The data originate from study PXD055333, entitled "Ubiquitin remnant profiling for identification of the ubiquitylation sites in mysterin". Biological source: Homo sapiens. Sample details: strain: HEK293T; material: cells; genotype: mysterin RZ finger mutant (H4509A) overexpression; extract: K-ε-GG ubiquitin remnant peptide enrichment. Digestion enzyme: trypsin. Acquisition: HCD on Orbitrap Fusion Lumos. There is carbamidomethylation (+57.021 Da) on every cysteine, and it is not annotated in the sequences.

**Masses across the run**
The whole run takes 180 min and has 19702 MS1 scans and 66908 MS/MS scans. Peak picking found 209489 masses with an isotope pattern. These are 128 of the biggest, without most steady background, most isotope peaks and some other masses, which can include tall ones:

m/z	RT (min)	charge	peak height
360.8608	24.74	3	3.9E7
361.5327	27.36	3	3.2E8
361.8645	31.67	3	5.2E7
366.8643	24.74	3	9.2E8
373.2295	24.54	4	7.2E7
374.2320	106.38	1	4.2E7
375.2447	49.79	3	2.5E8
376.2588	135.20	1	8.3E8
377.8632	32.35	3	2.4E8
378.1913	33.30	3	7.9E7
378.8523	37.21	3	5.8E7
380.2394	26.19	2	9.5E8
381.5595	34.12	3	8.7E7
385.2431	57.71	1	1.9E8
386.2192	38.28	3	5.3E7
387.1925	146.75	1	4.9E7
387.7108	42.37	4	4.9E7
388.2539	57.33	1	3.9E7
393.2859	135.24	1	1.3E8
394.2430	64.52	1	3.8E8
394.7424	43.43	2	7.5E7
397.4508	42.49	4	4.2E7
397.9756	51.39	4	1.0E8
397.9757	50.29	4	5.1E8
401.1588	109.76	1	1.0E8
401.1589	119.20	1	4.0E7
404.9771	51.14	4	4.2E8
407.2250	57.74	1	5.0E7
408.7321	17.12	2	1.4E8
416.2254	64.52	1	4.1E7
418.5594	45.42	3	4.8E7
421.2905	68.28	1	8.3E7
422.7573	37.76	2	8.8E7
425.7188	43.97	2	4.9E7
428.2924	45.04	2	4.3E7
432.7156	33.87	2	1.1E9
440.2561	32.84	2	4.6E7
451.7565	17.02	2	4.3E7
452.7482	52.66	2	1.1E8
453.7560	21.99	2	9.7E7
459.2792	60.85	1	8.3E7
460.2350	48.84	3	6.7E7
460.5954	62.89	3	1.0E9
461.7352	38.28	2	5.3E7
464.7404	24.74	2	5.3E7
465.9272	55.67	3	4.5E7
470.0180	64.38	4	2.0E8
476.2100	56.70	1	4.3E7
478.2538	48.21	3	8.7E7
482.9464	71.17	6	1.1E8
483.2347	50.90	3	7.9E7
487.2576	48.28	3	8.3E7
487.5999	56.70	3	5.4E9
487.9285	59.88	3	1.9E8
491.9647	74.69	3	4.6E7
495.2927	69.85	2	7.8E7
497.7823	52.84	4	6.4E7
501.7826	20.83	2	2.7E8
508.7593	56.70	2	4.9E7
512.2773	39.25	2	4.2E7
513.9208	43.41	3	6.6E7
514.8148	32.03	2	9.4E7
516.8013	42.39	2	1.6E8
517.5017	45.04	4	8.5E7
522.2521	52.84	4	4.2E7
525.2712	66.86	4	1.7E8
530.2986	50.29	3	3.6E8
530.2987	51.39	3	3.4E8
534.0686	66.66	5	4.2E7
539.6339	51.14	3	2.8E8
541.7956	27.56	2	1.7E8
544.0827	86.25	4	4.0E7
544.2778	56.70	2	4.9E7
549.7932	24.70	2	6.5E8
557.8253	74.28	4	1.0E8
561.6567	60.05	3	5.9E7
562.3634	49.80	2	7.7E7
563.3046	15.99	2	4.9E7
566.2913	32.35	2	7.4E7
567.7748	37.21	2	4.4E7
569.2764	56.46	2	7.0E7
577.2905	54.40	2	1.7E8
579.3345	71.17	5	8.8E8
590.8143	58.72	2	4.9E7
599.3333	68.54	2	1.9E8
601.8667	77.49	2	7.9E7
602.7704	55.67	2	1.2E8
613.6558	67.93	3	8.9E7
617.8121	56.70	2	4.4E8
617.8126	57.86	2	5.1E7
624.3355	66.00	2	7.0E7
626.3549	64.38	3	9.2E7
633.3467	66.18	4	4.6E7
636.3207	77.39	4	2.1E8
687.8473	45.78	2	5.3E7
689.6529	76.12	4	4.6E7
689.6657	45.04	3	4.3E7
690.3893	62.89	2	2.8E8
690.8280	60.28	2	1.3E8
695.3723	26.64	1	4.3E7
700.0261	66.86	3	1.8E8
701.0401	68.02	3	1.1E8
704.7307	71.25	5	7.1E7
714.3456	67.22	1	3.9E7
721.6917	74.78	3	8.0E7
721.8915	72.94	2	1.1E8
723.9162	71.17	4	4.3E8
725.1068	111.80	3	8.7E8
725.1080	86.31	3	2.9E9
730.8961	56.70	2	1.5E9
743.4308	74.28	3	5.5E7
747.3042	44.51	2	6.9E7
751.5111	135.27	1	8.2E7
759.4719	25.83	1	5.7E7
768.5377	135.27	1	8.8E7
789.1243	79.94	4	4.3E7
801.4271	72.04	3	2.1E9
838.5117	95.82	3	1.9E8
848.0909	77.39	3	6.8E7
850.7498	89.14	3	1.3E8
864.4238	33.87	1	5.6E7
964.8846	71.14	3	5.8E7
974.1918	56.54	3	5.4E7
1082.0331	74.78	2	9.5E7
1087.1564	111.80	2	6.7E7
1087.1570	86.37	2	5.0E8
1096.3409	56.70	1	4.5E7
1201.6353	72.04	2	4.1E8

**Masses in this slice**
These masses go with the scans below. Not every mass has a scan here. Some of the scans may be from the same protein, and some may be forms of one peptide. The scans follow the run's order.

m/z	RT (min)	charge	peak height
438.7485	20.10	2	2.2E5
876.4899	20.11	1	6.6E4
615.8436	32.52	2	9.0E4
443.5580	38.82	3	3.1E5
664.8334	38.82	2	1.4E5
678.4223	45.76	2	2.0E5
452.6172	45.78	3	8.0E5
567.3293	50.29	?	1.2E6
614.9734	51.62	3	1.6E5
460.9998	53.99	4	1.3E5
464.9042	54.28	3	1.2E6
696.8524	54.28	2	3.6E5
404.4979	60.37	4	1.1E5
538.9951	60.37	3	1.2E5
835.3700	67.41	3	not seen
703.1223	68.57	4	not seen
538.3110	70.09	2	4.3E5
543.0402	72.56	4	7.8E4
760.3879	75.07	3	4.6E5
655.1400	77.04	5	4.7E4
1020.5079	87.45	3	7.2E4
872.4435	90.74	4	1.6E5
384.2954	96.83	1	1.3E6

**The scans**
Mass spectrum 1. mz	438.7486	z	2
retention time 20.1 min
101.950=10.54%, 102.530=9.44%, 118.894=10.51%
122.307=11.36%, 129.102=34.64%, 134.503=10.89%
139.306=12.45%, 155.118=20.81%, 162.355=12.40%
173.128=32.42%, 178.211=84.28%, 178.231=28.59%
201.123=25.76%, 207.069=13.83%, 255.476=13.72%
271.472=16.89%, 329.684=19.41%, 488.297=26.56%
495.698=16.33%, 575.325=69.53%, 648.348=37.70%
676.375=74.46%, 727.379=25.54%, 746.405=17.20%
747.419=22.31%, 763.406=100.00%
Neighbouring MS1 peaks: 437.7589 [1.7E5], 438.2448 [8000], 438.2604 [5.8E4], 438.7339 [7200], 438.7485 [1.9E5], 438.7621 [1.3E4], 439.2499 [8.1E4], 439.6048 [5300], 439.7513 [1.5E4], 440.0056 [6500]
Annotated peaks: [(173.13, "a2"), (201.12, "b2"), (329.68, "y5-H2O 2+"), (488.30, "y3"), (575.33, "y4"), (676.38, "y5"), (763.41, "y6")]
Possible peptides:
  LSTSAK[+114.0429]R (0.99)

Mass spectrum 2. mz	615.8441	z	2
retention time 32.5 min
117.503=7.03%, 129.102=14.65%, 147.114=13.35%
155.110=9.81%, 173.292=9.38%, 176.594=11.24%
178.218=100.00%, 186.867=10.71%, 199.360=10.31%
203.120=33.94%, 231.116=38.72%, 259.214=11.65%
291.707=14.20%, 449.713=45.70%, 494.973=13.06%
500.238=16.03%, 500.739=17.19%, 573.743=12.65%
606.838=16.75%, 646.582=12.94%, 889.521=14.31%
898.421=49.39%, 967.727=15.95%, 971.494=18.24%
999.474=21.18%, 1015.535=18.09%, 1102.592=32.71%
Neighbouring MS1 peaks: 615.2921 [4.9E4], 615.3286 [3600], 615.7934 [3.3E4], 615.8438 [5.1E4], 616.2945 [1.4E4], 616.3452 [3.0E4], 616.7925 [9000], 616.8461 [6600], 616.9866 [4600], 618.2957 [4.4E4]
Annotated peaks: [(129.10, "y1-H2O"), (147.11, "y1"), (606.84, "precursor-H2O 2+"), (971.49, "b9"), (1015.54, "y9"), (1102.59, "y10")]
Possible peptides:
  KSNQQNLGTIK (0.85)
  anything else (0.15)

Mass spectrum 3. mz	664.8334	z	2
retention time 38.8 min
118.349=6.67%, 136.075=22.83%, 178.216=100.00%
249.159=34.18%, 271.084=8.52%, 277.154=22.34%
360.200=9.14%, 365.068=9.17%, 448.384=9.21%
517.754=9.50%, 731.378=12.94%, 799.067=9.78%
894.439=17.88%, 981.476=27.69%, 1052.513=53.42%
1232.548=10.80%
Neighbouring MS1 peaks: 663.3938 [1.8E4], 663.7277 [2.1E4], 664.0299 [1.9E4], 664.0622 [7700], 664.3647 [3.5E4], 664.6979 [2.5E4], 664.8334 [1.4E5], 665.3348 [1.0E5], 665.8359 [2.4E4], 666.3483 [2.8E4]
Annotated peaks: [(136.08, "immonium Y"), (249.16, "a2"), (277.15, "b2"), (360.20, "y3"), (517.75, "y8-H2O 2+"), (731.38, "y5"), (894.44, "y6"), (981.48, "y7"), (1052.51, "y8")]
Possible peptides:
  LYASYEK[+114.0429]QGR (0.99)

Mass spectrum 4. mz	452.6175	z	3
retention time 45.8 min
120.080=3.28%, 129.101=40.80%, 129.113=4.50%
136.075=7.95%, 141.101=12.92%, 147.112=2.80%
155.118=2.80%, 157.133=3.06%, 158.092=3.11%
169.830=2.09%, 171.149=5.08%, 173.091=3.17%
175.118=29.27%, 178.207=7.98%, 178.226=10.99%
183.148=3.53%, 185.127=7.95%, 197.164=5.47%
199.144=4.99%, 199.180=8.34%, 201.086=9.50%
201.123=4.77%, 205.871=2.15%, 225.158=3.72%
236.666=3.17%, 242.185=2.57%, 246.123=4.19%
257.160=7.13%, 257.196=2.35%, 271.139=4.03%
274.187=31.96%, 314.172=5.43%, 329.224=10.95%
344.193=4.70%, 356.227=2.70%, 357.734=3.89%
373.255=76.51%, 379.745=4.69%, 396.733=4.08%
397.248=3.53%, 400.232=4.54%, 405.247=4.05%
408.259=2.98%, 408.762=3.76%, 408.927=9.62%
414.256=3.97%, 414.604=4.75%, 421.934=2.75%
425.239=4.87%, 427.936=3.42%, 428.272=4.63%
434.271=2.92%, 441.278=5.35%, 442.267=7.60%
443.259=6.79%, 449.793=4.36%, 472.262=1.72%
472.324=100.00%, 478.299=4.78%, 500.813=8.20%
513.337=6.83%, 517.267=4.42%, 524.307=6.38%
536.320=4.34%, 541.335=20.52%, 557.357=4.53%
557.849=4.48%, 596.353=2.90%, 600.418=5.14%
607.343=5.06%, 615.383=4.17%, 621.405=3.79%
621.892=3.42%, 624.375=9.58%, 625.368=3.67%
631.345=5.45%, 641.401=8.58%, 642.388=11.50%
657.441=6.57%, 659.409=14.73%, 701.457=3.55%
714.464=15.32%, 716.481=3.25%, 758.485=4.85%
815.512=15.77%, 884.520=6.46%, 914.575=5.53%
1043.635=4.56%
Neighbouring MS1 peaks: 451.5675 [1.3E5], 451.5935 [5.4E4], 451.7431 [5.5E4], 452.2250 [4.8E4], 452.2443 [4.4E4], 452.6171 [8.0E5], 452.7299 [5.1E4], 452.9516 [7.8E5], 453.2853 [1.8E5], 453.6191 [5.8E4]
Annotated peaks: [(129.11, "immonium R"), (157.13, "internal-LA-CO"), (158.09, "y1-NH3"), (171.15, "internal-VV-CO"), (173.09, "internal-AE-CO"), (175.12, "y1"), (185.13, "internal-LA"), (199.14, "internal-VV"), (201.09, "internal-AE"), (201.12, "internal-VT"), (225.16, "b2-NH3"), (236.67, "y4 2+"), (242.19, "b2"), (257.16, "y2-NH3"), (274.19, "y2"), (314.17, "internal-LAE"), (344.19, "internal-TK[+114.0429]"), (356.23, "y3-NH3"), (357.73, "y5 2+"), (373.26, "y3"), (408.26, "y6 2+"), (425.24, "b4-NH3"), (442.27, "b4"), (443.26, "internal-VTK[+114.0429]"), (472.32, "y4"), (513.34, "a5"), (524.31, "b5-NH3"), (541.34, "b5"), (624.38, "b6-H2O"), (642.39, "b6"), (714.46, "y5"), (815.51, "y6"), (884.52, "b7"), (914.58, "y7")]
Possible peptides:
  KLAEVTK[+114.0429]VVVR (0.99)

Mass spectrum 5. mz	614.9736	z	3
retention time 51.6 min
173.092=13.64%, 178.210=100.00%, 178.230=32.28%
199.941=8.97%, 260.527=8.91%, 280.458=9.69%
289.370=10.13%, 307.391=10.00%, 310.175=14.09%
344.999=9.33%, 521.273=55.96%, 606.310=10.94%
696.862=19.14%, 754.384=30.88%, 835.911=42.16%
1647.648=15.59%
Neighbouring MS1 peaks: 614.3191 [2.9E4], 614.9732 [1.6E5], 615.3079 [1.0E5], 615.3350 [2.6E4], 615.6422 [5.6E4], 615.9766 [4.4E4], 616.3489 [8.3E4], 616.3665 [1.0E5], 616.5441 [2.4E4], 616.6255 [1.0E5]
Annotated peaks: [(173.09, "b2"), (310.18, "y2"), (521.27, "y4"), (696.86, "y10 2+"), (754.38, "y11 2+"), (835.91, "y12 2+")]
Possible peptides:
  ATYDK[+114.0429]LCKEVPNYK (0.65)
  ATYDKLCK[+114.0429]EVPNYK (0.25)
Localization is not certain.

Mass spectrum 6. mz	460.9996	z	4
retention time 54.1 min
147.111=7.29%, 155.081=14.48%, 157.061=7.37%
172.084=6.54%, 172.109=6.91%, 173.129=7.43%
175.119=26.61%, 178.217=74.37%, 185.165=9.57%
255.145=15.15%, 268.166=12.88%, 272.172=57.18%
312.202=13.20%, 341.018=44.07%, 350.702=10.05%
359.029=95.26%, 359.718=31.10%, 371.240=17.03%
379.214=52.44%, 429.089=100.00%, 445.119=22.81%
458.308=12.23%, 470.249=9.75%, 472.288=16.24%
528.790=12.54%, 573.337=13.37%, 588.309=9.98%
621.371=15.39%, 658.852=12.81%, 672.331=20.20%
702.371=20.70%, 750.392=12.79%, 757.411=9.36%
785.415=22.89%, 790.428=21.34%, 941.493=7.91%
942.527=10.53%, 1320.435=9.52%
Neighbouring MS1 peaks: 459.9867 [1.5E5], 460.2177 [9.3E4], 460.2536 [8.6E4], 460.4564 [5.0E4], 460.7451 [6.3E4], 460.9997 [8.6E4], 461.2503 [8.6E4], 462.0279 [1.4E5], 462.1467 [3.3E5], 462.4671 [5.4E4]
Annotated peaks: [(175.12, "y1"), (255.15, "y2-NH3"), (268.17, "internal-IPG"), (272.17, "y2"), (371.24, "y3"), (470.25, "b8 2+"), (472.29, "y4"), (528.79, "y10 2+"), (573.34, "y5"), (672.33, "b5"), (785.42, "b6")]
Possible peptides:
  KGEK[+114.0429]DIPGLTDTTVPR (0.55)
  K[+114.0429]GEKDIPGLTDTTVPR (0.45)
Localization is not certain.

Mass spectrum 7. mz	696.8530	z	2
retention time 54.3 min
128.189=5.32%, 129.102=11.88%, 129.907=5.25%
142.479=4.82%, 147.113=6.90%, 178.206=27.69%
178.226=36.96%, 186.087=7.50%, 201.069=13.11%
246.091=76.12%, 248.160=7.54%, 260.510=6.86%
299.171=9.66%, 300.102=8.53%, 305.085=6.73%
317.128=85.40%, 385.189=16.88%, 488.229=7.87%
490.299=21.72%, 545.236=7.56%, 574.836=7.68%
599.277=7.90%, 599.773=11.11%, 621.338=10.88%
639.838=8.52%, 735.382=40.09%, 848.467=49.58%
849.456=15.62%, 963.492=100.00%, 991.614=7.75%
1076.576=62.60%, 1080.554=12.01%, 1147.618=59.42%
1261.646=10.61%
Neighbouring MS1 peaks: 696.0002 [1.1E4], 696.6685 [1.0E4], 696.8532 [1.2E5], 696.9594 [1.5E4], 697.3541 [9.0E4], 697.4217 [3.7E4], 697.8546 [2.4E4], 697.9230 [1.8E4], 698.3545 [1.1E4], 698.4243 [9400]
Annotated peaks: [(129.10, "y1-H2O"), (147.11, "y1"), (186.09, "internal-NA"), (246.09, "b2"), (248.16, "y2"), (299.17, "internal-NAL"), (300.10, "b3-NH3"), (317.13, "b3"), (488.23, "internal-NMK[+114.0429]"), (490.30, "y3"), (545.24, "b5"), (621.34, "y4"), (735.38, "y5"), (848.47, "y6"), (963.49, "y7"), (1076.58, "y8"), (1147.62, "y9"), (1261.65, "y10")]
Possible peptides:
  MNALDLNMK[+114.0429]TK (0.99)

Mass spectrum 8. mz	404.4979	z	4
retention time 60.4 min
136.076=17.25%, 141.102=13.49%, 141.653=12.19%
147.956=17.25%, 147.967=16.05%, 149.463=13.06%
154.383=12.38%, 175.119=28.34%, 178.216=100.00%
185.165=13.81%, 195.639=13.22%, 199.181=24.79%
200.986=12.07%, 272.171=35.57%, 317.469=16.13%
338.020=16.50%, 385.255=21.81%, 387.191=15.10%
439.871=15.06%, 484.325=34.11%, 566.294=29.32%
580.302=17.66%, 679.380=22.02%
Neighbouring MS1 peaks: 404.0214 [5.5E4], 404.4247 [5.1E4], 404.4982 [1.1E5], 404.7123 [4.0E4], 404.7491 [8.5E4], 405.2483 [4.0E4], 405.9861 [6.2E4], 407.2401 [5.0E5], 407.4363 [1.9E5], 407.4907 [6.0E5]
Annotated peaks: [(175.12, "y1"), (185.17, "a2"), (272.17, "y2"), (385.26, "y3"), (484.33, "y4"), (566.29, "b5"), (679.38, "b6")]
Possible peptides:
  IVTHDIPIK[+114.0429]VIPR (0.99)

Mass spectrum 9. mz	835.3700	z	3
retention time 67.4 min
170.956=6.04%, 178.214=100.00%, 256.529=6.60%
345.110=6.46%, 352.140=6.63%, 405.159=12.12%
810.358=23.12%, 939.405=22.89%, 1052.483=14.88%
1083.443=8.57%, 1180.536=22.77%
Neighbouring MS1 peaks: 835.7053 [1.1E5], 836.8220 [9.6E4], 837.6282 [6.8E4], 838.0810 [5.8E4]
Annotated peaks: [(405.16, "b3"), (810.36, "y7"), (939.41, "y8"), (1052.48, "y9"), (1083.44, "b19-NH3 2+"), (1180.54, "y11")]
Possible peptides:
  CPFYAAEQDK[+114.0429]GALEGSSCPFR (0.90)

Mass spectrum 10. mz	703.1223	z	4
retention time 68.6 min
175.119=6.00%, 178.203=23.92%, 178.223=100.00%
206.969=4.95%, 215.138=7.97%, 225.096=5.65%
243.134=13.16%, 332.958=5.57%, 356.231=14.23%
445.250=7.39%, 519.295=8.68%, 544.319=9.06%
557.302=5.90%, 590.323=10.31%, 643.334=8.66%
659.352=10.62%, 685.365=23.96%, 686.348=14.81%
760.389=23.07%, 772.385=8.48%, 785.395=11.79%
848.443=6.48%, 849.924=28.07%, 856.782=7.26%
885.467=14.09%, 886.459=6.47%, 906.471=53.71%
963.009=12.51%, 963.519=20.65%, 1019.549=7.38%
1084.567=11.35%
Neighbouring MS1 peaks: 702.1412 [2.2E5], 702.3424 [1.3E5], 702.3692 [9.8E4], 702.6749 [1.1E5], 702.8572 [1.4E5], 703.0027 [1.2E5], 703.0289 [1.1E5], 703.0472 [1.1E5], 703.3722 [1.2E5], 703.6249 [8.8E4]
Annotated peaks: [(175.12, "y1"), (215.14, "a2"), (243.13, "b2"), (445.25, "y4"), (544.32, "y5"), (643.33, "b5"), (659.35, "y6"), (685.37, "b11 2+"), (760.39, "y7"), (772.39, "b6"), (785.40, "y14 2+"), (849.92, "y15 2+"), (885.47, "b7"), (906.47, "y16 2+"), (963.01, "y17 2+"), (1019.55, "y18 2+")]
Possible peptides:
  LETGK[+114.0429]EIIIEERPGQELTDVNGVR (0.99)

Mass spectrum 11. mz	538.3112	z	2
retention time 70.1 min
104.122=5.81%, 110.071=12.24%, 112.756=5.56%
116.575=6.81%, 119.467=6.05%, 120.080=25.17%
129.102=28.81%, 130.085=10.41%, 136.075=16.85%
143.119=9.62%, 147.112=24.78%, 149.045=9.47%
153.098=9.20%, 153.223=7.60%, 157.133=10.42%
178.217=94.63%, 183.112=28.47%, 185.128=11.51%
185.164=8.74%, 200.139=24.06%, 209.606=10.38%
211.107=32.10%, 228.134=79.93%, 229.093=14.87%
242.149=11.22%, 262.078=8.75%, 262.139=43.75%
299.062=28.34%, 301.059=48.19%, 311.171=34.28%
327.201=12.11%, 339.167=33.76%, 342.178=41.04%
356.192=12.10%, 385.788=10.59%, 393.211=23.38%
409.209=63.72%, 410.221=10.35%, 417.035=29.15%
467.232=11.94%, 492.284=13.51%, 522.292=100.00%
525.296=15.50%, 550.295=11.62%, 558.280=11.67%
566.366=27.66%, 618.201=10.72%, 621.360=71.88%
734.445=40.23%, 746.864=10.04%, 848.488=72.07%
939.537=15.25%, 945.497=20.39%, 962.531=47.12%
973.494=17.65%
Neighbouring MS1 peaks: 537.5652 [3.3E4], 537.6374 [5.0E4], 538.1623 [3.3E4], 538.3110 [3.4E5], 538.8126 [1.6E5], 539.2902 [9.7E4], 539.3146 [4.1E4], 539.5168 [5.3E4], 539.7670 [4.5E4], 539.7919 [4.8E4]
Annotated peaks: [(120.08, "immonium F"), (129.10, "y1-H2O"), (130.09, "y1-NH3"), (147.11, "y1"), (200.14, "a2"), (211.11, "b2-NH3"), (228.13, "b2"), (229.09, "internal-NN"), (262.14, "y2"), (327.20, "internal-NLV"), (342.18, "b3"), (409.21, "y3"), (522.29, "y4"), (621.36, "y5"), (734.45, "y6"), (848.49, "y7"), (945.50, "y8-NH3"), (962.53, "y8")]
Possible peptides:
  LNNLVLFDK (0.99)

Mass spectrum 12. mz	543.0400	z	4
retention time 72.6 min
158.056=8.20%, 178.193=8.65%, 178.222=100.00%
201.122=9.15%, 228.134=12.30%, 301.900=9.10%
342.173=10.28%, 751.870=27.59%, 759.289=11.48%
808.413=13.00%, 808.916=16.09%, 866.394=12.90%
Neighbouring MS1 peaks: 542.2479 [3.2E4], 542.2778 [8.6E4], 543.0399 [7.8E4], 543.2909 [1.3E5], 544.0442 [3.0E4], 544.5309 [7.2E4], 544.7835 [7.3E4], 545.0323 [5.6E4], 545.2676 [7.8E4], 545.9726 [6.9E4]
Annotated peaks: [(228.13, "b2"), (342.17, "b3"), (751.87, "y11 2+"), (808.41, "y12 2+"), (808.92, "y12 2+ M+1")]
Possible peptides:
  LNNLVLFDKATYDK[+114.0429]LCK (0.45)
  LNNLVLFDK[+114.0429]ATYDKLCK (0.40)
  anything else (0.15)
Localization is not certain.

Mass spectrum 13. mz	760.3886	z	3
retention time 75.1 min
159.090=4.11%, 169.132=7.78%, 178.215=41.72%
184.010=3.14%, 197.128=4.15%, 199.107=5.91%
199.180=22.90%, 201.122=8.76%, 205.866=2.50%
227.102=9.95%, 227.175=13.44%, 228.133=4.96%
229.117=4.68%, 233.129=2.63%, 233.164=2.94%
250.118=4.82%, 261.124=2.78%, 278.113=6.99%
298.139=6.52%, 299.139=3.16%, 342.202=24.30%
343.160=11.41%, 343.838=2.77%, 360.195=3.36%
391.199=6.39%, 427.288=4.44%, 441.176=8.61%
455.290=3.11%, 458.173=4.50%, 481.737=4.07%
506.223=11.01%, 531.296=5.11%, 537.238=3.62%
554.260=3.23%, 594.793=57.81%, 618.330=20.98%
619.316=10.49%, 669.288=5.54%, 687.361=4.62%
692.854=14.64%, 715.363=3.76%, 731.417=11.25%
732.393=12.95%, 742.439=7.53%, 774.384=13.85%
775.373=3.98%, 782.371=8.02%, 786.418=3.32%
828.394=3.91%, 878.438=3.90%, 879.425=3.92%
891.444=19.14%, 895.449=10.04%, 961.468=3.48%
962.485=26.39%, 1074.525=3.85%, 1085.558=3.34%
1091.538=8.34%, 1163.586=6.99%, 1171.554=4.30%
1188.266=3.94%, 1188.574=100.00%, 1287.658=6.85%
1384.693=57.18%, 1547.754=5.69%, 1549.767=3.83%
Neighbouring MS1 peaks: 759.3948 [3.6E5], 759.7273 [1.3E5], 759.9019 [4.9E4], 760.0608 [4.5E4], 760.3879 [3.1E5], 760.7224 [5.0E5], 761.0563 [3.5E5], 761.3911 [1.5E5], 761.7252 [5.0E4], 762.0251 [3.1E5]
Annotated peaks: [(169.13, "internal-PV-CO"), (197.13, "internal-PV"), (199.11, "internal-PE-CO"), (199.18, "a2"), (201.12, "internal-LS"), (227.10, "internal-PE"), (227.18, "b2"), (228.13, "internal-IN"), (229.12, "internal-ID"), (233.13, "internal-YP-CO"), (250.12, "internal-NY-CO"), (261.12, "internal-YP"), (278.11, "internal-NY"), (298.14, "internal-PEA"), (342.20, "b3"), (343.16, "internal-DIN"), (391.20, "internal-INY"), (427.29, "a4"), (441.18, "internal-NYY"), (455.29, "b4"), (458.17, "internal-PEAC"), (481.74, "y7 2+"), (506.22, "internal-DINY"), (531.30, "y3"), (554.26, "internal-INYY"), (594.79, "y9 2+"), (618.33, "y4"), (692.85, "y11 2+"), (715.36, "b6-NH3"), (731.42, "y5"), (732.39, "b6"), (774.38, "y12 2+"), (878.44, "b7-NH3"), (891.44, "y6"), (895.45, "b7"), (962.49, "y7"), (1074.53, "y17-H2O 2+"), (1091.54, "y8"), (1171.55, "y9-NH3"), (1188.57, "y9"), (1287.66, "y10"), (1384.69, "y11"), (1547.75, "y12")]
Possible peptides:
  IIDINYYPVPEACLSNK[+114.0429]R (0.99)

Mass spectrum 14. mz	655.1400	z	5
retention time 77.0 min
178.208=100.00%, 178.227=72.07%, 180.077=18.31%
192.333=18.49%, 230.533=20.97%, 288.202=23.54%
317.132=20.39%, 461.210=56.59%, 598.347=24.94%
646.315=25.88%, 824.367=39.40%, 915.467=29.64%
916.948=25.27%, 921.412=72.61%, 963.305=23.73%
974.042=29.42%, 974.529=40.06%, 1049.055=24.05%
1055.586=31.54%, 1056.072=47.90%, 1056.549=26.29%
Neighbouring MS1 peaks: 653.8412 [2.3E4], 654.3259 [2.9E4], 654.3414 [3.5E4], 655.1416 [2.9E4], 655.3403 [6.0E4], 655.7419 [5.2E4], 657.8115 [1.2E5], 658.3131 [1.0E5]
Annotated peaks: [(288.20, "y2"), (317.13, "y5-NH3 2+"), (461.21, "y8 2+"), (824.37, "y7"), (921.41, "y8"), (974.04, "b17 2+"), (1055.59, "b18 2+")]
Possible peptides:
  VGTYQLAIVAK[+114.0429]HHGIPFYVAAPSSSCDLR (0.60)
  anything else (0.40)

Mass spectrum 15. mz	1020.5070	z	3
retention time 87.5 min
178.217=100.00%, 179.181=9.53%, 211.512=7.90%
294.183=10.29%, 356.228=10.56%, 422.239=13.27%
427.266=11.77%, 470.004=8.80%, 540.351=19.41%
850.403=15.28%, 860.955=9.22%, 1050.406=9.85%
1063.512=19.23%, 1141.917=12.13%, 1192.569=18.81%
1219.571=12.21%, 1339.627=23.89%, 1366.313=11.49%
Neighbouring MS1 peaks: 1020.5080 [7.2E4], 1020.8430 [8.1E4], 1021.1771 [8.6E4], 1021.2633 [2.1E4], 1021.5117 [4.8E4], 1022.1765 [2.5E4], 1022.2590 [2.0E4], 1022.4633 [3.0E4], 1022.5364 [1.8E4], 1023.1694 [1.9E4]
Annotated peaks: [(294.18, "y2"), (356.23, "internal-LK[+114.0429]"), (422.24, "y3"), (427.27, "b3"), (540.35, "b4"), (850.40, "y7"), (860.96, "b15 2+"), (1063.51, "y9"), (1192.57, "y10"), (1339.63, "y11")]
Possible peptides:
  ALK[+114.0429]LPSTGEGTQFYLFENVDNAQQFK (0.90)

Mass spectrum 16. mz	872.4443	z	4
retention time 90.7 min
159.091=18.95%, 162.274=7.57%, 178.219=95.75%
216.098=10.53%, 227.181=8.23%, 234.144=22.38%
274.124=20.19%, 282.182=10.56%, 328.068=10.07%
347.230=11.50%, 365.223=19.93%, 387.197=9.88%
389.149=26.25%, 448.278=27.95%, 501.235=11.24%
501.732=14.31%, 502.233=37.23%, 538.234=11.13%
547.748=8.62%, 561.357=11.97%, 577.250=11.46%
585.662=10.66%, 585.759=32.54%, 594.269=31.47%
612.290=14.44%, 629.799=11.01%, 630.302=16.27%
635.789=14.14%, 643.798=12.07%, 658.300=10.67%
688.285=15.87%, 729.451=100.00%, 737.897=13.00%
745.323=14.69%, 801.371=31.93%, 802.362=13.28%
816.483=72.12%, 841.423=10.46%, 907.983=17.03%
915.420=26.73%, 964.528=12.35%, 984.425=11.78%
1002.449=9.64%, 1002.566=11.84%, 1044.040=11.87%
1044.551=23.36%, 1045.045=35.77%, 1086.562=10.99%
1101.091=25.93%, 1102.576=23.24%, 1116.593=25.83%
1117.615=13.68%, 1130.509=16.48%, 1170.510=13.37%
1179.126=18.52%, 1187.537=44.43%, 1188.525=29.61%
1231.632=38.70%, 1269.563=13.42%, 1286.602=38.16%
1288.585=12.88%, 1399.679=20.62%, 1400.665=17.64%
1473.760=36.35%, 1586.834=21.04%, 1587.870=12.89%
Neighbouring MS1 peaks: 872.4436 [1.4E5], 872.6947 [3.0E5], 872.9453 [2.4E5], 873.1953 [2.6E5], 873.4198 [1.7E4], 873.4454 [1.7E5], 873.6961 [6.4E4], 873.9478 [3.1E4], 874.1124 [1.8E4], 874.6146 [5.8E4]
Annotated peaks: [(159.09, "immonium W"), (216.10, "internal-SQ"), (234.14, "y2"), (274.12, "internal-IC"), (282.18, "internal-PAL"), (347.23, "y3"), (365.22, "y7 2+"), (389.15, "internal-CLD"), (448.28, "y4"), (501.73, "b8 2+"), (502.23, "internal-ICLD"), (561.36, "y5"), (585.76, "b10-NH3 2+"), (594.27, "b10 2+"), (643.80, "b11 2+"), (688.29, "b5"), (729.45, "y7"), (801.37, "b6"), (816.48, "y8"), (907.98, "y15 2+"), (915.42, "b7"), (964.53, "y16 2+"), (984.43, "b8-H2O"), (1002.45, "b8"), (1002.57, "y9"), (1044.55, "y17 2+"), (1045.05, "y17 2+ M+1"), (1101.09, "y18 2+"), (1116.59, "y10"), (1130.51, "b9"), (1170.51, "b10-NH3"), (1179.13, "y20 2+"), (1187.54, "b10"), (1231.63, "y11"), (1269.56, "b11-NH3"), (1286.60, "b11"), (1399.68, "b12"), (1473.76, "y12"), (1586.83, "y13")]
Possible peptides:
  IYHCNINSQGVICLDILK[+114.0429]DNWSPALTISK (0.99)

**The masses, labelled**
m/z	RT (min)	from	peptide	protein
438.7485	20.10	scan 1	LSTSAK[+114.0429]R	UBE2E1 (or a close relative)
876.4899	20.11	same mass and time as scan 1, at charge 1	LSTSAK[+114.0429]R	UBE2E1 (or a close relative)
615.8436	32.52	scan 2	KSNQQNLGTIK	RRM1
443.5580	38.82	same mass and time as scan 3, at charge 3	LYASYEK[+114.0429]QGR	RRM1
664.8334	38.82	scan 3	LYASYEK[+114.0429]QGR	RRM1
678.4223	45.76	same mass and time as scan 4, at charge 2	KLAEVTK[+114.0429]VVVR	RRM1
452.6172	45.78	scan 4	KLAEVTK[+114.0429]VVVR	RRM1
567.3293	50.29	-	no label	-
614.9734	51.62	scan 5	ATYDK[+114.0429]LCKEVPNYK (site uncertain)	RPS25
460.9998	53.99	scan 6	KGEK[+114.0429]DIPGLTDTTVPR (site uncertain)	RPS6
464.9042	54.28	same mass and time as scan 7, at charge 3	MNALDLNMK[+114.0429]TK	HMOX2
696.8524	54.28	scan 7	MNALDLNMK[+114.0429]TK	HMOX2
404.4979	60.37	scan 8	IVTHDIPIK[+114.0429]VIPR	HUS1
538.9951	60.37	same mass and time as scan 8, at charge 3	IVTHDIPIK[+114.0429]VIPR	HUS1
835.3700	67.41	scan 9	CPFYAAEQDK[+114.0429]GALEGSSCPFR	HMOX2
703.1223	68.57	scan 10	LETGK[+114.0429]EIIIEERPGQELTDVNGVR	MRI1
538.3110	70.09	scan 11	LNNLVLFDK	RPS25
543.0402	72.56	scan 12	LNNLVLFDKATYDK[+114.0429]LCK (site uncertain)	RPS25
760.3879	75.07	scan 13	IIDINYYPVPEACLSNK[+114.0429]R	RRM1
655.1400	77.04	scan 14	VGTYQLAIVAK[+114.0429]HHGIPFYVAAPSSSCDLR (uncertain)	MRI1, if the peptide is right
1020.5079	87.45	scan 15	ALK[+114.0429]LPSTGEGTQFYLFENVDNAQQFK	HMOX2
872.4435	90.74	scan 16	IYHCNINSQGVICLDILK[+114.0429]DNWSPALTISK	UBE2E1 (or a close relative)
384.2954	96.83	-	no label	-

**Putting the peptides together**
- Scans 1 and 16: 2 peptides of Ubiquitin-conjugating enzyme E2 E1 (UBE2E1, P51965). These scans cover residues 45-51 and 119-147 of its 193 residues. Each could also come from a close relative.
- Scans 2, 3, 4 and 13: 4 peptides of Ribonucleoside-diphosphate reductase large subunit (RRM1, P23921). These scans cover residues 370-379, 414-424, 465-475 and 480-497 of its 792 residues.
- Scans 5, 11 and 12: 3 peptides of Small ribosomal subunit protein eS25 (RPS25, P62851). These scans cover residues 44-66 of its 125 residues.
- Scans 7, 9 and 15: 3 peptides of Heme oxygenase 2 (HMOX2, P30519). These scans cover residues 174-199, 206-216 and 265-285 of its 316 residues.